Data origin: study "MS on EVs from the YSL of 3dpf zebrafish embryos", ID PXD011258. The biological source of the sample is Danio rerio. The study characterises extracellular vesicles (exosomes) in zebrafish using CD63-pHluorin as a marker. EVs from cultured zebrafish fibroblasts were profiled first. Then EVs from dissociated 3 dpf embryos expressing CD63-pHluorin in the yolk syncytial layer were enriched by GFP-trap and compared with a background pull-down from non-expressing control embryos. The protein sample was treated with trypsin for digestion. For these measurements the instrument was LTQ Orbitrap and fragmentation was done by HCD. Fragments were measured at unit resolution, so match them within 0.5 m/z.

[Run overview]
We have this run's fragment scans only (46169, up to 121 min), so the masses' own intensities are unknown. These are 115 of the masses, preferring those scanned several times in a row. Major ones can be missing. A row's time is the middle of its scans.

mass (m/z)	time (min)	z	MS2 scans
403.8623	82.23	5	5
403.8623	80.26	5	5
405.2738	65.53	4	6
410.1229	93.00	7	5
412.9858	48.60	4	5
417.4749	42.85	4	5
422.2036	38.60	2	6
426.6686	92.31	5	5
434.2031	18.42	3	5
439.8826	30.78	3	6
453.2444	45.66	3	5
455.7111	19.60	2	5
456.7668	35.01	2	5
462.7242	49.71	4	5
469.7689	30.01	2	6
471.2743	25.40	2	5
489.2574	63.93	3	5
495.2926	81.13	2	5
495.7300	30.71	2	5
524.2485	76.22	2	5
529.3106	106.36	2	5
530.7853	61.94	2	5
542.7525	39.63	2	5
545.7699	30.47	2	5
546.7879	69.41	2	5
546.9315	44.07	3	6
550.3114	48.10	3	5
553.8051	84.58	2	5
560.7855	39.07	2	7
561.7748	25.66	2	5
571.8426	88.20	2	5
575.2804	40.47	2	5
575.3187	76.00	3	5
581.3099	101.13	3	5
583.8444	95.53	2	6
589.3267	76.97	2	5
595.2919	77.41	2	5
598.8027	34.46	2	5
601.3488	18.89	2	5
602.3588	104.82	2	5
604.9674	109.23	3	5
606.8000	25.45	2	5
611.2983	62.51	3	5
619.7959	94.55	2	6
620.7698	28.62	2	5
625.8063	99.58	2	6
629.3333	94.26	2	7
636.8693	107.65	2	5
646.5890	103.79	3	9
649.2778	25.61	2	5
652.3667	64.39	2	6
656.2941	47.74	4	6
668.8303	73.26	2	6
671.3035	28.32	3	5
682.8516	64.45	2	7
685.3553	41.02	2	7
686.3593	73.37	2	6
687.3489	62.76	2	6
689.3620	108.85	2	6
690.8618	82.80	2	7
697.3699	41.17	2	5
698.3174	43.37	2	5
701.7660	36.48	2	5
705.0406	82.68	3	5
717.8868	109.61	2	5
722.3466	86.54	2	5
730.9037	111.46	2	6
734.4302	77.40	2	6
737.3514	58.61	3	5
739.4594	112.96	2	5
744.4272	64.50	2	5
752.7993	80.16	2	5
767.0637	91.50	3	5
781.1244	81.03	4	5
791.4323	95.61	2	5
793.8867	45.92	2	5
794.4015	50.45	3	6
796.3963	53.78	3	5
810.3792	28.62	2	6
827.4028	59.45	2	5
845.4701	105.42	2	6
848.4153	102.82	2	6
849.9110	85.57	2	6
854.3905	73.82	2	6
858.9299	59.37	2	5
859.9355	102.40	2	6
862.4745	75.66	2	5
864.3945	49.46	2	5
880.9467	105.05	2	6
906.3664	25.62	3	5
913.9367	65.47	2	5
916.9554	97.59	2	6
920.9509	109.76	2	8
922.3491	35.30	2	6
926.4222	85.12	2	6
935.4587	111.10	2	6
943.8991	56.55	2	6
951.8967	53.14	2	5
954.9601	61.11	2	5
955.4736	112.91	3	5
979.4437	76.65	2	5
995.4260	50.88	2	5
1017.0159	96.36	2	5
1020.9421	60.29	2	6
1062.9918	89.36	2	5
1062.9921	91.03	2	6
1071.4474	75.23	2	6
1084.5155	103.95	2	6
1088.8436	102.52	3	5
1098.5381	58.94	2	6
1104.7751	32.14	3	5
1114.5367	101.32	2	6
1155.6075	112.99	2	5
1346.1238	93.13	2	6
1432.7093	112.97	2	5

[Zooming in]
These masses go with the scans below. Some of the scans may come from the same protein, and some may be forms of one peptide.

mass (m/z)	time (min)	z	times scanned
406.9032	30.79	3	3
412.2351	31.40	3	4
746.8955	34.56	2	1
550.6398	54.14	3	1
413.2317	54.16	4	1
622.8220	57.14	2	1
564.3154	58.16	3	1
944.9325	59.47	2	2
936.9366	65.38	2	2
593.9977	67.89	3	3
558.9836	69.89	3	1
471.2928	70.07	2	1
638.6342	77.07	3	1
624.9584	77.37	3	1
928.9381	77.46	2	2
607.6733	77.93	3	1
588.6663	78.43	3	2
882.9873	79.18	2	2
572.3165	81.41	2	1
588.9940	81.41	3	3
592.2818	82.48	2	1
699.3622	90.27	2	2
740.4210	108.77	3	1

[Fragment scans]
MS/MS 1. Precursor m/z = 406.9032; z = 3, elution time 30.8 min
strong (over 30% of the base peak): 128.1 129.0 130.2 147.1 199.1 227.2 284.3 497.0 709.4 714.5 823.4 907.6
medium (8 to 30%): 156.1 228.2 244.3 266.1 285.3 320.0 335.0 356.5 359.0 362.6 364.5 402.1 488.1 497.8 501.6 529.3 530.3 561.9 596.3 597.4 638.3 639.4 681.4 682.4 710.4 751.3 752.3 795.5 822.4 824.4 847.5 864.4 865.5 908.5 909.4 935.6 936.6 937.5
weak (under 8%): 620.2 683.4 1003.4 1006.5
First choice: (+26.02)-AEARPSIAIHK (likely, 80%)
From: Vitellogenin 2 (vtg2, Q1MTC4), if the peptide is right
Fragment assignments: 199.1 [a2] | 497.0 [y9^2+] | 147.1 [y1] | 284.3 [y2] | 227.2 [b2] | 822.4 [b8] | 638.3 [b6] | 935.6 [b9] | 320.0 [b6^2+] | 751.3 [b7] | 335.0 [y6^2+] | 639.4 [b6 13C] | 620.2 [b6-H2O]

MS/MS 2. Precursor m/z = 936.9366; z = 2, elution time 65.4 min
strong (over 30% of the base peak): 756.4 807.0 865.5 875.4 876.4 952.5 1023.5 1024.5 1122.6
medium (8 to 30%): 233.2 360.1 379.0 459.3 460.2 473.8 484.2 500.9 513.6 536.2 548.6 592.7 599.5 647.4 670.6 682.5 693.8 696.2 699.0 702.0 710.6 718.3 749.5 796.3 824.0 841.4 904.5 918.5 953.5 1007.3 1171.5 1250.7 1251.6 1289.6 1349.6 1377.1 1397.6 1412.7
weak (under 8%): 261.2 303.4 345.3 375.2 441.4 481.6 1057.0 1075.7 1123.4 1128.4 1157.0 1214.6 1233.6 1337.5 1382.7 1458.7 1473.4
First choice: METNM(+15.99)QVASFAYSHIK (near certain, 99%)
From: Vitellogenin 2 (vtg2, Q1MTC4)
Fragment assignments: 1023.5 [y9] | 952.5 [y8] | 1024.5 [y9 13C] | 756.4 [y13^2+] | 1122.6 [y10] | 865.5 [y7] | 807.0 [y14^2+] | 647.4 [y5] | 1397.6 [y12] | 718.3 [y6] | 484.2 [y4] | 953.5 [y8 13C] | 233.2 [a2] | 1250.7 [y11] | 1458.7 [b13-H2O] | 261.2 [b2] | 1233.6 [y11-NH3]

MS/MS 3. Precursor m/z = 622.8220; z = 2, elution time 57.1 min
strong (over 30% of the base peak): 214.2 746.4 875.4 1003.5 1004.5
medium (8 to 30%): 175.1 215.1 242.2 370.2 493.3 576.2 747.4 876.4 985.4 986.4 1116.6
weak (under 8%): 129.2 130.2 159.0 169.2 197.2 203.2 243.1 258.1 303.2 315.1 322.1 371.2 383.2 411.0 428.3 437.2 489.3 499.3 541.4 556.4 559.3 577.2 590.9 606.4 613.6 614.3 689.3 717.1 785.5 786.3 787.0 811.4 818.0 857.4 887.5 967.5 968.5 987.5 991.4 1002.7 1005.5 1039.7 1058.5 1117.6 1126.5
First choice: (+57.02)-ALQEGISWQR (very likely, 85%)
From: Vitellogenin 2 (vtg2, Q1MTC4)
Fragment assignments: 214.2 [a2] | 1003.5 [y8] | 875.4 [y7] | 746.4 [y6] | 1004.5 [y8 13C] | 576.2 [y4] | 242.2 [b2] | 986.4 [y8-NH3] | 876.4 [y7 13C] | 493.3 [y8-H2O^2+] | 370.2 [b3] | 747.4 [y6 13C] | 1116.6 [y9] | 175.1 [y1] | 985.4 [y8-H2O] | 689.3 [y5] | 489.3 [y3] | 577.2 [y4 13C] | 303.2 [y2] | 987.5 [y8-NH3 13C] | 556.4 [b5] | 129.2 [b1] | 159.0 [immonium W] | 499.3 [b4] | 1117.6 [y9 13C] | 559.3 [y4-NH3] | 857.4 [y7-H2O] | 371.2 [b3 13C]

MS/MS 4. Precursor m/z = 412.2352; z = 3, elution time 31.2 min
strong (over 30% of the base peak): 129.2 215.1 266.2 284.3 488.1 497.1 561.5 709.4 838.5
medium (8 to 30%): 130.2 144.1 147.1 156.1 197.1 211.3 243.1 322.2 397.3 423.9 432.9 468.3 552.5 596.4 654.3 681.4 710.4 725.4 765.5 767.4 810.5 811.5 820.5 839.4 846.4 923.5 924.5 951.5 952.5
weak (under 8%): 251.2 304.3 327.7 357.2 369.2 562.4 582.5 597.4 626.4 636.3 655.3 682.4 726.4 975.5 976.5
First choice: (+42.01)-AEARPSIAIHK (very likely, 85%)
From: Vitellogenin 2 (vtg2, Q1MTC4)
Fragment assignments: 497.1 [y9^2+] | 838.5 [b8] | 561.5 [y10^2+] | 284.3 [y2 or b5^2+] | 215.1 [a2] | 488.1 [y9-H2O^2+] | 129.2 [y1-H2O] | 266.2 [y2-H2O] | 839.4 [b8 13C] | 147.1 [y1] | 552.5 [y10-H2O^2+] | 654.3 [b6] | 468.3 [y4] | 951.5 [b9] | 397.3 [y3] | 767.4 [b7] | 243.1 [b2] | 765.5 [y7] | 952.5 [b9 13C] | 820.5 [b8-H2O] | 655.3 [b6 13C] | 975.5 [y9-NH3] | 636.3 [b6-H2O] | 327.7 [b6^2+]

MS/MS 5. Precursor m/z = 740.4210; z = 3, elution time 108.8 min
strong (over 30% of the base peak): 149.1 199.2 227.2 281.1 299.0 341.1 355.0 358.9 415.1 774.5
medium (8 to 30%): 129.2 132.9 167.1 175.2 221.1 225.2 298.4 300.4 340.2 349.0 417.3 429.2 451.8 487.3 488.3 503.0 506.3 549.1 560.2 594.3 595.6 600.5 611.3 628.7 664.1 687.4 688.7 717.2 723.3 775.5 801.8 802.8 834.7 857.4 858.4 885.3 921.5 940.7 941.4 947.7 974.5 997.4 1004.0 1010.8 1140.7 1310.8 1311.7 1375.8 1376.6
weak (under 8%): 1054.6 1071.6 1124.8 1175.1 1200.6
First choice: ILLFETKPSVAVM(+15.99)SSLAGALR (near certain, 98%)
From: Vitellogenin 2 (vtg2, Q1MTC4)
Fragment assignments: 199.2 [a2] | 341.1 [y3-H2O] | 227.2 [b2] | 774.5 [y8] | 997.4 [y19^2+] | 340.2 [b3] | 687.4 [y7] | 723.3 [b13^2+] | 487.3 [y5 or b4] | 940.7 [y18^2+] | 775.5 [y8 13C] | 921.5 [y9] | 600.5 [y6 or b11^2+] | 175.2 [y1]

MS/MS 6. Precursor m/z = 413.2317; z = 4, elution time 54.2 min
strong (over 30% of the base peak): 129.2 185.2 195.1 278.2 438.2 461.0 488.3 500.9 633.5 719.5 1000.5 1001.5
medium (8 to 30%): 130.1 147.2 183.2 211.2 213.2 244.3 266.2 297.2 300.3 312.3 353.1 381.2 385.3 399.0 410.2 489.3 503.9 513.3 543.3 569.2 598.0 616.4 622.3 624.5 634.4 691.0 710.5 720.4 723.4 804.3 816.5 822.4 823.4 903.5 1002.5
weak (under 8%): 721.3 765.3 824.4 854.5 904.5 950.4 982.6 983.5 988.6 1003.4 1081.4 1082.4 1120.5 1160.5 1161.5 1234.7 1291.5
First choice: VLGN(+0.98)AGHPSSLKPIMK (near certain, 98%)
From: Vitellogenin 2 (vtg2, Q1MTC4)
Fragment assignments: 185.2 [a2] | 129.2 [y1-H2O] | 1000.5 [y9] | 488.3 [y4] | 1001.5 [y9 13C] | 500.9 [y9^2+] | 633.5 [y12^2+] | 438.2 [b5-H2O] | 719.5 [y14^2+] | 278.2 [y2] | 195.1 [b2-H2O] | 461.0 [y13^3+ or b10^2+] | 147.2 [y1] | 598.0 [y11^2+] | 489.3 [y4 13C] | 213.2 [b2] | 691.0 [y13^2+] | 513.3 [b6] | 569.2 [y10^2+] | 903.5 [y8] | 399.0 [y11^3+] | 385.3 [b4] | 616.4 [y5] | 710.5 [y14-H2O^2+] | 622.3 [a7] | 624.5 [y12-H2O^2+] | 816.5 [y7] | 904.5 [y8 13C] | 982.6 [y9-H2O]

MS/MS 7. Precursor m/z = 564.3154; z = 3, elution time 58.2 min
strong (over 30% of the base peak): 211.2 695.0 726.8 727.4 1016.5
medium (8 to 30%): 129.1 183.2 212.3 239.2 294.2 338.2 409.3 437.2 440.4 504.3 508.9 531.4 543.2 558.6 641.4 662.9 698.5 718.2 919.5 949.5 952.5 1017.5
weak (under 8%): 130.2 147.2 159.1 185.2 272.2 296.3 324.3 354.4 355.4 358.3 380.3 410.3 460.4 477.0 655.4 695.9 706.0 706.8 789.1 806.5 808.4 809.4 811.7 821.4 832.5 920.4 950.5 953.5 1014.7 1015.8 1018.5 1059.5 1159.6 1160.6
First choice: (+26.02)-VLGNAGHPSSLKPIM(+15.99)K (very likely, 85%)
From: Vitellogenin 2 (vtg2, Q1MTC4)
Fragment assignments: 211.2 [a2] | 726.8 [y14^2+] | 1016.5 [y9] | 239.2 [b2] | 508.9 [y9^2+] | 504.3 [y4] | 1017.5 [y9 13C] | 718.2 [y14-H2O^2+] | 558.6 [precursor-H2O^3+] | 698.5 [y13^2+] | 129.1 [y1-H2O] | 294.2 [y2] | 338.2 [b7^2+] | 919.5 [y8] | 641.4 [y12^2+] | 296.3 [b3] | 147.2 [y1] | 832.5 [y7] | 920.4 [y8 13C] | 1059.5 [b11]

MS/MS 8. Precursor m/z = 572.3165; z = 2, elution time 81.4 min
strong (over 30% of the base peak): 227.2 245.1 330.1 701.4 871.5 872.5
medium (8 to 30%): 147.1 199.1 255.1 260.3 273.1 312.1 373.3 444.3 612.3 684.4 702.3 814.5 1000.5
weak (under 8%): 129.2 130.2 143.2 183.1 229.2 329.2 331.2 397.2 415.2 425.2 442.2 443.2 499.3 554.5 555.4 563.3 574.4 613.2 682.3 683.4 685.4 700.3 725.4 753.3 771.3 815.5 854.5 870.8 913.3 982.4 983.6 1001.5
First choice: (+42.01)-TEGIQEALLK (likely, 70%)
From: Vitellogenin 2 (vtg2, Q1MTC4), if the peptide is right
Fragment assignments: 871.5 [y8] | 701.4 [y6] | 872.5 [y8 13C] | 245.1 [a2] | 330.1 [b3] | 255.1 [b2-H2O] | 312.1 [b3-H2O] | 702.3 [y6 13C] | 684.4 [y6-NH3] | 273.1 [b2] | 147.1 [y1] | 444.3 [y4] | 1000.5 [y9] | 814.5 [y7] | 260.3 [y2] | 373.3 [y3] | 425.2 [b4-H2O] | 1001.5 [y9 13C] | 129.2 [y1-H2O] | 555.4 [y5-H2O] | 443.2 [b4] | 815.5 [y7 13C] | 415.2 [a4] | 700.3 [b6] | 854.5 [y8-NH3] | 563.3 [precursor-H2O^2+] | 753.3 [b7-H2O] | 771.3 [b7] | 685.4 [y6-NH3 13C] | 682.3 [b6-H2O]

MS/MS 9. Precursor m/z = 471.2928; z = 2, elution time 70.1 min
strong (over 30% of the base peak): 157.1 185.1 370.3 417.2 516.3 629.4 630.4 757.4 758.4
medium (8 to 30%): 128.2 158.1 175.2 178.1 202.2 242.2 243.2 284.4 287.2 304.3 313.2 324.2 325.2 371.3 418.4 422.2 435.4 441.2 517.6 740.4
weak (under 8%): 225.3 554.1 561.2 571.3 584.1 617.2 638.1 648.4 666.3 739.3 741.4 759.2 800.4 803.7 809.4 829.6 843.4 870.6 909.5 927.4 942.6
First choice: ALQLVLER (near certain, 99%)
From: Vitellogenin 2 (vtg2, Q1MTC4)
Fragment assignments: 629.4 [y5] | 757.4 [y6] | 157.1 [a2 or y1-H2O] | 516.3 [y4] | 417.2 [y3] | 185.1 [b2] | 758.4 [y6 13C] | 630.4 [y5 13C] | 740.4 [y6-NH3] | 175.2 [y1] | 313.2 [b3] | 304.3 [y2] | 418.4 [y3 13C] | 287.2 [y2-NH3] | 741.4 [y6-NH3 13C] | 870.6 [y7]

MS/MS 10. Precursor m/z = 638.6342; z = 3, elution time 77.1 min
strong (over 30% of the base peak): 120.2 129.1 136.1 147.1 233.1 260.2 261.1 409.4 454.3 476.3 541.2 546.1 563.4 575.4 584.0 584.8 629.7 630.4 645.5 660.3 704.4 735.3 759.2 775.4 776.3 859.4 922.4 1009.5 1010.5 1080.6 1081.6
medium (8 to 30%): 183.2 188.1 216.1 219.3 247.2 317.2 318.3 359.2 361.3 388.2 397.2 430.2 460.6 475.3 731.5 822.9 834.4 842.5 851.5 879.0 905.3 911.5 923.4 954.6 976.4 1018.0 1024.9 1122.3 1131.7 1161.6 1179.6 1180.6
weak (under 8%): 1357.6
First choice: METNMQVASFAYSH(+57.02)IK (likely, 70%)
From: Vitellogenin 2 (vtg2, Q1MTC4), if the peptide is right
Fragment assignments: 1009.5 [y8] | 775.4 [y6] | 1080.6 [y9] | 541.2 [y4 or y9^2+] | 704.4 [y5] | 922.4 [y7] | 233.1 [a2] | 136.1 [immonium Y] | 735.3 [b6] | 261.1 [b2] | 1010.5 [y8 13C] | 454.3 [y3] | 1081.6 [y9 13C] | 776.3 [y6 13C] | 147.1 [y1] | 120.2 [immonium F] | 476.3 [b4] | 260.2 [y2] | 129.1 [y1-H2O] | 1179.6 [y10] | 834.4 [b7] | 923.4 [y7 13C] | 388.2 [y6^2+ or y10-H2O^3+] | 905.3 [b8] | 1180.6 [y10 13C] | 1161.6 [y10-H2O]

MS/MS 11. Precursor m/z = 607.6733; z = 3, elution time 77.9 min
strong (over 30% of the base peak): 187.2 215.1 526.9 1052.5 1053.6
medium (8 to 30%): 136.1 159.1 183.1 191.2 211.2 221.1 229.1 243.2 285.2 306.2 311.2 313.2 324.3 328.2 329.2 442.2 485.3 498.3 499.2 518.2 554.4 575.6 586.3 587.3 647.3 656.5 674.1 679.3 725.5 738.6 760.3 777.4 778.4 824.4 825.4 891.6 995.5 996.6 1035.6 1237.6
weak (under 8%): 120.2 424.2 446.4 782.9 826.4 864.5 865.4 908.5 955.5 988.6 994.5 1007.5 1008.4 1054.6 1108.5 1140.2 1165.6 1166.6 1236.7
First choice: TIIEQALPMVNGPK(+57.02)PR (long shot, 30%)
From: Vitellogenin 2 (vtg2, Q1MTC4), if the peptide is right
Fragment assignments: 187.2 [a2] | 1052.5 [y9] | 526.9 [y9^2+] | 215.1 [b2] | 1053.6 [y9 13C] | 725.5 [y6] | 824.4 [y7] | 328.2 [b3] | 306.2 [y5^2+] | 656.5 [b6] | 229.1 [y3^2+ or b4^2+] | 554.4 [y4] | 825.4 [y7 13C] | 1165.6 [y10] | 955.5 [y8] | 1236.7 [y11] | 1166.6 [y10 13C]

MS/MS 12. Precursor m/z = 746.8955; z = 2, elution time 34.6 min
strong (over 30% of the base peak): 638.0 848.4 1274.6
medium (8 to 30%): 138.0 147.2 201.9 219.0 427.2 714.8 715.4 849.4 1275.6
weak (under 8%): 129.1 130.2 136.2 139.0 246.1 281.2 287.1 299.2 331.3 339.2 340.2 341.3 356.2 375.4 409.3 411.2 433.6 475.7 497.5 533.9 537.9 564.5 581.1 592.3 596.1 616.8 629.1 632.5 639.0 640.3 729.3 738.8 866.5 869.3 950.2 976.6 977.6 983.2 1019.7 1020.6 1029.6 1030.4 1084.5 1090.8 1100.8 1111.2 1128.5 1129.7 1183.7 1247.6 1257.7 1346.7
First choice: AM(+15.99)PSNKPLASAYVK (near certain, 99%)
From: Vitellogenin 2 (vtg2, Q1MTC4)
Fragment assignments: 638.0 [y12^2+] | 848.4 [y8] | 1274.6 [y12] | 219.0 [b2] | 1275.6 [y12 13C] | 201.9 [b2-NH3] | 849.4 [y8 13C] | 147.2 [y1] | 136.2 [immonium Y] | 409.3 [y3] | 246.1 [y2] | 129.1 [y1-H2O] | 1247.6 [b12] | 976.6 [y9] | 1084.5 [b11] | 1257.7 [y12-NH3] | 977.6 [y9 13C] | 1346.7 [b13]

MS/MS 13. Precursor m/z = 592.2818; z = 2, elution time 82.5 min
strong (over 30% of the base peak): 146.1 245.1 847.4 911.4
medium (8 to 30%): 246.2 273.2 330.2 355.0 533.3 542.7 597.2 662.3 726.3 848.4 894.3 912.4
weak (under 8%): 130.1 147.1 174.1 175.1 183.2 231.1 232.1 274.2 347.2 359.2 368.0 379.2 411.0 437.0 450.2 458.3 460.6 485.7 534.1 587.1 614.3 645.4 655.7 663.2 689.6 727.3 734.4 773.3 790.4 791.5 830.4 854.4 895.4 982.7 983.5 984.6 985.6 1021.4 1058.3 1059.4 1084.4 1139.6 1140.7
First choice: (+26.02)-VFGQEM(+15.99)AFGR (likely, 70%)
From: Vitellogenin 2 (vtg2, Q1MTC4), if the peptide is right
Fragment assignments: 245.1 [a2] | 911.4 [y8] | 912.4 [y8 13C] | 273.2 [b2] | 726.3 [y6] | 330.2 [b3] | 894.3 [y8-NH3] | 597.2 [y5] | 379.2 [y3] | 854.4 [y7] | 450.2 [y4] | 895.4 [y8-NH3 13C] | 587.1 [b5] | 175.1 [y1] | 458.3 [b4] | 727.3 [y6 13C] | 1058.3 [y9] | 1059.4 [y9 13C] | 734.4 [b6]

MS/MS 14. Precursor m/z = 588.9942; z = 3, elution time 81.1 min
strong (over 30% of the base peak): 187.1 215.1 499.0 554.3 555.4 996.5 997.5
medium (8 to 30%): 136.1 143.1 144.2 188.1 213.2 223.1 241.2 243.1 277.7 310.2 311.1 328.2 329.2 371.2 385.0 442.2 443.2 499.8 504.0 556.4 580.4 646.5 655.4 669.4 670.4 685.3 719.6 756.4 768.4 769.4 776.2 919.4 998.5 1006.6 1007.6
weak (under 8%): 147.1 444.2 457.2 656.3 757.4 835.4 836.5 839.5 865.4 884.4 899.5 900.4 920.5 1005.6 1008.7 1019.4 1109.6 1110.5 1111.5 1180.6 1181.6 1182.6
First choice: TIIEQALPMVN(+0.98)GPKPR (near certain, 99%)
From: Vitellogenin 2 (vtg2, Q1MTC4)
Fragment assignments: 187.1 [a2] | 499.0 [y9^2+] | 996.5 [y9] | 215.1 [b2] | 554.3 [y5] | 669.4 [y6] | 776.2 [y14^2+] | 769.4 [b7] | 768.4 [y7] | 310.2 [b3-H2O] | 277.7 [y5^2+] | 328.2 [b3] | 719.6 [y13^2+] | 457.2 [b4] | 899.5 [y8] | 1180.6 [y11] | 1109.6 [y10]

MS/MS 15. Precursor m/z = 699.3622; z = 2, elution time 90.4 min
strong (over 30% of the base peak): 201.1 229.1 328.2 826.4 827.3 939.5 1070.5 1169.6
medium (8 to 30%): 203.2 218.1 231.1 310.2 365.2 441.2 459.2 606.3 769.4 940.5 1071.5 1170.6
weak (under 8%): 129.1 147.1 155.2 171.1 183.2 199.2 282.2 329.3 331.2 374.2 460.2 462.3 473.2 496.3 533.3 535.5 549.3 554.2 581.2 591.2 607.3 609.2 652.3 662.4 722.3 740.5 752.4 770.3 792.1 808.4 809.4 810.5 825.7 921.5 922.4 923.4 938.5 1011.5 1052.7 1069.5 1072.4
First choice: EVVMLGYGSMIAK (near certain, 99%)
From: Vitellogenin 2 (vtg2, Q1MTC4)
Fragment assignments: 826.4 [y8] | 939.5 [y9] | 229.1 [b2] | 201.1 [a2] | 1070.5 [y10] | 328.2 [b3] | 827.3 [y8 13C] | 1169.6 [y11] | 310.2 [b3-H2O] | 606.3 [y6] | 769.4 [y7] | 1071.5 [y10 13C] | 940.5 [y9 13C] | 1170.6 [y11 13C] | 218.1 [y2] | 441.2 [b4-H2O] | 459.2 [b4] | 549.3 [y5] | 809.4 [y8-NH3] | 331.2 [y3] | 462.3 [y4] | 147.1 [y1] | 808.4 [y8-H2O] | 770.3 [y7 13C] | 460.2 [b4 13C] | 810.5 [y8-NH3 13C] | 922.4 [y9-NH3] | 607.3 [y6 13C] | 554.2 [b5-H2O] | 921.5 [y9-H2O] | 129.1 [y1-H2O]

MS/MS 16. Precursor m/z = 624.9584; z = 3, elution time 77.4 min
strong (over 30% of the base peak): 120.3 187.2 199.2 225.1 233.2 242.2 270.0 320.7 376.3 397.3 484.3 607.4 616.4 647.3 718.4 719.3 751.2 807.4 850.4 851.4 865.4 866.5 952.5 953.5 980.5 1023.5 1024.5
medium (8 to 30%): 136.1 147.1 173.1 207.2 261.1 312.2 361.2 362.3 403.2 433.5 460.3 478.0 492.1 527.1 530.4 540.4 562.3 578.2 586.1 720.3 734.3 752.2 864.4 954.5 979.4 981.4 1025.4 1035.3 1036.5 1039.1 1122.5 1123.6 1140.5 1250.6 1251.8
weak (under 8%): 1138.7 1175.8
Same neutral mass as scan 2, at another charge, but 12 min later. Shared peaks include that scan's y4, y5, y6, y7, y8, y9, y10 and y11.
First choice: METNM(+15.99)QVASFAYSHIK (very likely, 85%); else M(+15.99)ETNMQVASFAYSHIK (long shot, 10%)
From: Vitellogenin 2 (vtg2, Q1MTC4)
Fragment assignments, assuming the first: 952.5 [y8] | 718.4 [y6] | 1023.5 [y9] | 647.3 [y5] | 865.4 [y7] | 751.2 [b6] | 199.2 [y3^2+] | 233.2 [a2] | 397.3 [y3] | 242.2 [y2-H2O] | 850.4 [b7] | 484.3 [y4] | 261.1 [b2] | 433.5 [y7^2+] | 147.1 [y1] | 136.1 [immonium Y] | 752.2 [b6 13C] | 312.2 [b5^2+ or y8-H2O^3+] | 578.2 [b10^2+] | 1122.5 [y10] | 562.3 [y10^2+] | 1250.6 [y11]

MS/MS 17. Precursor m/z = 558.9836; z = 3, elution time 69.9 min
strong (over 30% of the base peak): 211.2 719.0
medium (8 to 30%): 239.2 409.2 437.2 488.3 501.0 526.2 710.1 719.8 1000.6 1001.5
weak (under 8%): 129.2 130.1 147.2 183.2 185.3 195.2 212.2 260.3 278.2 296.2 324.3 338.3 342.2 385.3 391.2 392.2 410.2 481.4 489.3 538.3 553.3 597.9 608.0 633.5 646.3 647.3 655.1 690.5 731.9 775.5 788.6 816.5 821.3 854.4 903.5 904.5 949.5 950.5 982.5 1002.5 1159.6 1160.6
Compared with scan 7, the neutral mass is about 16.00 Da lighter. The peaks in common include that scan's b2, b3, b7^2+ and y1. Shifted by that mass, divided by the ion's charge: scan 7's y4 to 488.3, y7 to 816.5, y8 to 903.5, y9 to 1000.6, y9^2+ to 501.0.
First choice: (+26.02)-VLGNAGHPSSLKPIMK (very likely, 85%)
From: Vitellogenin 2 (vtg2, Q1MTC4)
Fragment assignments: 719.0 [y14^2+] | 211.2 [a2] | 1000.6 [y9] | 501.0 [y9^2+] | 239.2 [b2] | 488.3 [y4] | 1001.5 [y9 13C] | 710.1 [y14-H2O^2+] | 409.2 [y7^2+] | 338.3 [b7^2+] | 633.5 [y12^2+] | 129.2 [y1-H2O] | 903.5 [y8] | 775.5 [y15^2+] | 147.2 [y1] | 597.9 [y11^2+] | 538.3 [b6] | 816.5 [y7] | 481.4 [b5] | 489.3 [y4 13C] | 296.2 [b3] | 260.3 [y2-H2O] | 904.5 [y8 13C]

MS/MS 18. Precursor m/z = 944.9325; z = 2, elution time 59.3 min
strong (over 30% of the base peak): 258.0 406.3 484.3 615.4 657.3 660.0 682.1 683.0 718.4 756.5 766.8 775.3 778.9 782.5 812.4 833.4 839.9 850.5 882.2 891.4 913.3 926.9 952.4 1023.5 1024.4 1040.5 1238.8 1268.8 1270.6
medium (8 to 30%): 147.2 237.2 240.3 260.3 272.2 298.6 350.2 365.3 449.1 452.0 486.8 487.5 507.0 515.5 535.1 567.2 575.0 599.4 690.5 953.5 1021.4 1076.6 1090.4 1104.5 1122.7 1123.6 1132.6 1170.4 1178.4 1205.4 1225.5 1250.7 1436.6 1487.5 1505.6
Relative to scan 2, the neutral mass is about 15.99 Da heavier. The peaks in common include that scan's y4, y6, y8, y9, y10, y11 and y13^2+.
First choice: M(+15.99)ETNM(+15.99)QVASFAYSHIK (near certain, 99%)
From: Vitellogenin 2 (vtg2, Q1MTC4)
Fragment assignments: 1023.5 [y9] | 756.5 [y13^2+] | 484.3 [y4] | 718.4 [y6] | 952.4 [y8] | 690.5 [y12-H2O^2+] | 260.3 [y2] | 147.2 [y1] | 1250.7 [y11] | 1225.5 [b11-NH3] | 350.2 [a3] | 1122.7 [y10]

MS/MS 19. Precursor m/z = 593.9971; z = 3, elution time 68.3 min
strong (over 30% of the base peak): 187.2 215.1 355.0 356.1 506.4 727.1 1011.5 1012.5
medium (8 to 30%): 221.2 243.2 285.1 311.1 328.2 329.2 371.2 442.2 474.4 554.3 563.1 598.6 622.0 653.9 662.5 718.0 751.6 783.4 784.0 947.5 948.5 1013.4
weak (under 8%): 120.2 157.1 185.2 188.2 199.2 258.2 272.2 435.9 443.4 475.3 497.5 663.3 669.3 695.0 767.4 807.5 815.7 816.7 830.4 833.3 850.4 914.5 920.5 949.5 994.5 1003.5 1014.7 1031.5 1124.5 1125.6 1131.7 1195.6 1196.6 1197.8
Against scan 14, this peptide measures about 15.01 Da heavier. The peaks in common include that scan's b2, b3 and y5. Shifted by that mass, divided by the ion's charge: scan 14's y8 to 914.5, y9 to 1011.5, y9^2+ to 506.4, y10 to 1124.5, y11 to 1195.6.
First choice: TIIEQALPM(+15.99)VNGPKPR (near certain, 99%)
From: Vitellogenin 2 (vtg2, Q1MTC4)
Fragment assignments: 187.2 [a2] | 506.4 [y9^2+] | 215.1 [b2] | 1011.5 [y9] | 1012.5 [y9 13C] | 727.1 [y13^2+] | 563.1 [y10^2+] | 662.5 [y12^2+] | 598.6 [y11^2+] | 442.2 [y12^3+] | 718.0 [y13-H2O^2+] | 783.4 [y14^2+] | 554.3 [y5] | 328.2 [b3] | 272.2 [y2] | 1124.5 [y10] | 767.4 [y7] | 1195.6 [y11] | 157.1 [y1-H2O] | 1125.6 [y10 13C] | 1196.6 [y11 13C] | 914.5 [y8] | 994.5 [y9-NH3]

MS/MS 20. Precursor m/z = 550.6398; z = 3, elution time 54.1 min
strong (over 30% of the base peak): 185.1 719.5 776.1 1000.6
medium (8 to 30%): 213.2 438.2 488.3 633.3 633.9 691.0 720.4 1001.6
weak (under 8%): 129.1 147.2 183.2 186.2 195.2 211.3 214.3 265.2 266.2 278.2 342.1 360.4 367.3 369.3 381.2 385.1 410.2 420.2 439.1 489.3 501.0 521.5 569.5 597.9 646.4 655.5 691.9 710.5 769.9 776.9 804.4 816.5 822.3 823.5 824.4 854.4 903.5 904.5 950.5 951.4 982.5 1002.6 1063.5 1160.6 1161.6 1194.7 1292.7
The same neutral mass as scan 6, at another charge and at about the same time. Shared peaks include that scan's y2, y4, y9, y9^2+, y10^2+, y11^2+, y13^2+ and y14^2+.
First choice: VLGN(+0.98)AGHPSSLKPIMK (near certain, 98%)
From: Vitellogenin 2 (vtg2, Q1MTC4)
Fragment assignments: 719.5 [y14^2+] | 185.1 [a2] | 776.1 [y15^2+] | 1000.6 [y9] | 438.2 [b5-H2O] | 1001.6 [y9 13C] | 633.3 [y12^2+ or b7-NH3] | 213.2 [b2] | 488.3 [y4] | 691.0 [y13^2+] | 710.5 [y14-H2O^2+] | 278.2 [y2] | 501.0 [y9^2+] | 569.5 [y10^2+] | 597.9 [y11^2+] | 129.1 [y1-H2O] | 439.1 [b5-H2O 13C] | 489.3 [y4 13C] | 147.2 [y1] | 195.2 [b2-H2O] | 1194.7 [y11]

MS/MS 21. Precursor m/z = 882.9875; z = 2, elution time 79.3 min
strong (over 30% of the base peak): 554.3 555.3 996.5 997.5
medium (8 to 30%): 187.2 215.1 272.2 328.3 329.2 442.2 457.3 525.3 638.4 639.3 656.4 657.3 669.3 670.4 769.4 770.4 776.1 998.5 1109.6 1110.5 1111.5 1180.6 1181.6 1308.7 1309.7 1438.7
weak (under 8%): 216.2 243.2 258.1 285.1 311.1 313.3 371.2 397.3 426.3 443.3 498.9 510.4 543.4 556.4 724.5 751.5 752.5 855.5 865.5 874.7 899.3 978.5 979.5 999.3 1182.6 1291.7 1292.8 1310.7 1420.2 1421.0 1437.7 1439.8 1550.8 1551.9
Same neutral mass as scan 14, at another charge, but 2 min earlier. The peaks in common include scan 14's y5, y6, y8, y9, y9^2+, y10, y11 and y14^2+.
First choice: TIIEQALPMVN(+0.98)GPKPR (near certain, 98%)
From: Vitellogenin 2 (vtg2, Q1MTC4)
Fragment assignments: 997.5 [b9] | 996.5 [y9] | 554.3 [y5] | 215.1 [b2] | 998.5 [b9 13C] | 1109.6 [y10] | 656.4 [b6] | 638.4 [b6-H2O] | 669.3 [y6] | 187.2 [a2] | 1180.6 [y11] | 769.4 [b7] | 328.3 [b3] | 670.4 [y6 13C] | 657.3 [b6 13C] | 1308.7 [y12] | 776.1 [y14^2+] | 272.2 [y2] | 1309.7 [y12 13C] | 457.3 [b4] | 498.9 [y9^2+] | 1437.7 [y13] | 899.3 [y8] | 1550.8 [y14] | 1291.7 [y12-NH3] | 978.5 [y9-H2O] | 1551.9 [y14 13C]

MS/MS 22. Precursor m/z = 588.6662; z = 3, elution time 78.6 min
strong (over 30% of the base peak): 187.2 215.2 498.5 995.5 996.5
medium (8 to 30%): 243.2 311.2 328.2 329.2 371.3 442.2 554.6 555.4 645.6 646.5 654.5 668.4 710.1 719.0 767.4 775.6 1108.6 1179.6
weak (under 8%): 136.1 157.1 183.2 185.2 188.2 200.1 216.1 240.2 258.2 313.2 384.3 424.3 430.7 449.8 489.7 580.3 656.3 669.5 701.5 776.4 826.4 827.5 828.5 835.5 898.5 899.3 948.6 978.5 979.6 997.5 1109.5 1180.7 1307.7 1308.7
Against scan 21, the neutral mass is about 0.98 Da lighter. The peaks in common include that scan's b2, b3, b6 and y9^2+.
First choice: TIIEQALPMVNGPKPR (near certain, 99%)
From: Vitellogenin 2 (vtg2, Q1MTC4)
Fragment assignments: 995.5 [y9] | 498.5 [y9^2+] | 187.2 [a2] | 215.2 [b2] | 996.5 [y9 13C] | 775.6 [y14^2+] | 719.0 [y13^2+] | 654.5 [y12^2+] | 311.2 [b3-NH3] | 668.4 [y6] | 767.4 [y7] | 1108.6 [y10] | 328.2 [b3] | 710.1 [y13-H2O^2+] | 1179.6 [y11] | 898.5 [y8] | 1109.5 [y10 13C] | 449.8 [y8^2+] | 384.3 [y7^2+] | 1180.7 [y11 13C] | 978.5 [y9-NH3] | 157.1 [y1-H2O] | 669.5 [y6 13C] | 656.3 [b6] | 899.3 [y8 13C] | 1307.7 [y12] | 1308.7 [y12 13C]

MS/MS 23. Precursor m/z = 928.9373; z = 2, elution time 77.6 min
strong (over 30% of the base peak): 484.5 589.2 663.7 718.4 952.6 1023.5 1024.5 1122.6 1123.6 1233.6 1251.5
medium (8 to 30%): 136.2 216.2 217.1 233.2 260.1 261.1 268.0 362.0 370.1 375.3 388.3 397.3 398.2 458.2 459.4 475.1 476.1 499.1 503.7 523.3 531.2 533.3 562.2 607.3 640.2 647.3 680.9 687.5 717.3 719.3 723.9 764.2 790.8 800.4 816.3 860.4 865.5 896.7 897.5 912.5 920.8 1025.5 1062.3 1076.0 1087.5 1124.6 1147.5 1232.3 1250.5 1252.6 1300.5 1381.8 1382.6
Relative to scan 16, the neutral mass is about 15.99 Da lighter. The peaks in common include scan 16's y5, y6, y7, y8, y9, y10, y10^2+ and y11.
First choice: METNMQVASFAYSHIK (near certain, 99%)
From: Vitellogenin 2 (vtg2, Q1MTC4)
Fragment assignments: 1023.5 [y9] | 1024.5 [y9 13C] | 1122.6 [y10] | 718.4 [y6] | 484.5 [y4] | 952.6 [y8] | 589.2 [b5-H2O] | 607.3 [b5] | 1250.5 [y11] | 816.3 [b7-H2O] | 1381.8 [y12] | 719.3 [y6 13C] | 865.5 [y7] | 362.0 [b3] | 233.2 [a2] | 458.2 [b4-H2O] | 717.3 [b6-H2O] | 397.3 [y3] | 647.3 [y5] | 261.1 [b2] | 562.2 [y10^2+] | 260.1 [y2] | 136.2 [immonium Y] | 1382.6 [y12 13C]

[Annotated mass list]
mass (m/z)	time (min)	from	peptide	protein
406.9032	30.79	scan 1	(+26.02)-AEARPSIAIHK (uncertain)	vtg2, if the peptide is right
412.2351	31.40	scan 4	(+42.01)-AEARPSIAIHK	vtg2
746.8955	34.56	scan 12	AM(+15.99)PSNKPLASAYVK	vtg2
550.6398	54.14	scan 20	VLGN(+0.98)AGHPSSLKPIMK	vtg2
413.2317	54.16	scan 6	VLGN(+0.98)AGHPSSLKPIMK	vtg2
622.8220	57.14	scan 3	(+57.02)-ALQEGISWQR	vtg2
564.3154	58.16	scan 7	(+26.02)-VLGNAGHPSSLKPIM(+15.99)K	vtg2
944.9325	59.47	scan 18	M(+15.99)ETNM(+15.99)QVASFAYSHIK	vtg2
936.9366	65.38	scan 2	METNM(+15.99)QVASFAYSHIK	vtg2
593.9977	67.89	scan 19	TIIEQALPM(+15.99)VNGPKPR	vtg2
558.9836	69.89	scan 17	(+26.02)-VLGNAGHPSSLKPIMK	vtg2
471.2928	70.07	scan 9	ALQLVLER	vtg2
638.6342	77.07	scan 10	METNMQVASFAYSH(+57.02)IK (uncertain)	vtg2, if the peptide is right
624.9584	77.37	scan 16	METNM(+15.99)QVASFAYSHIK (site uncertain)	vtg2
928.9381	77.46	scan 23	METNMQVASFAYSHIK	vtg2
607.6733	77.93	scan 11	TIIEQALPMVNGPK(+57.02)PR (only a guess)	vtg2, if the peptide is right
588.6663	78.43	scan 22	TIIEQALPMVNGPKPR	vtg2
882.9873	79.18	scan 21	TIIEQALPMVN(+0.98)GPKPR	vtg2
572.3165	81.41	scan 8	(+42.01)-TEGIQEALLK (uncertain)	vtg2, if the peptide is right
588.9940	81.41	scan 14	TIIEQALPMVN(+0.98)GPKPR	vtg2
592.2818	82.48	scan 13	(+26.02)-VFGQEM(+15.99)AFGR (uncertain)	vtg2, if the peptide is right
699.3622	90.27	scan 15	EVVMLGYGSMIAK	vtg2
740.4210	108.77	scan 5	ILLFETKPSVAVM(+15.99)SSLAGALR	vtg2

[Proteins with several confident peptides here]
- Scans 2, 3, 4, 5, 6, 7, 9, 12, 14, 15, 16, 17, 18, 19, 20, 21, 22 and 23: 9 peptides of Vitellogenin 2 (vtg2, Q1MTC4). These scans cover residues 433-445, 483-498, 537-544, 556-592, 719-732, 746-761, 770-779 and 845-855 of its 1631 residues. Scans 1, 8, 10, 11 and 13 may belong here too.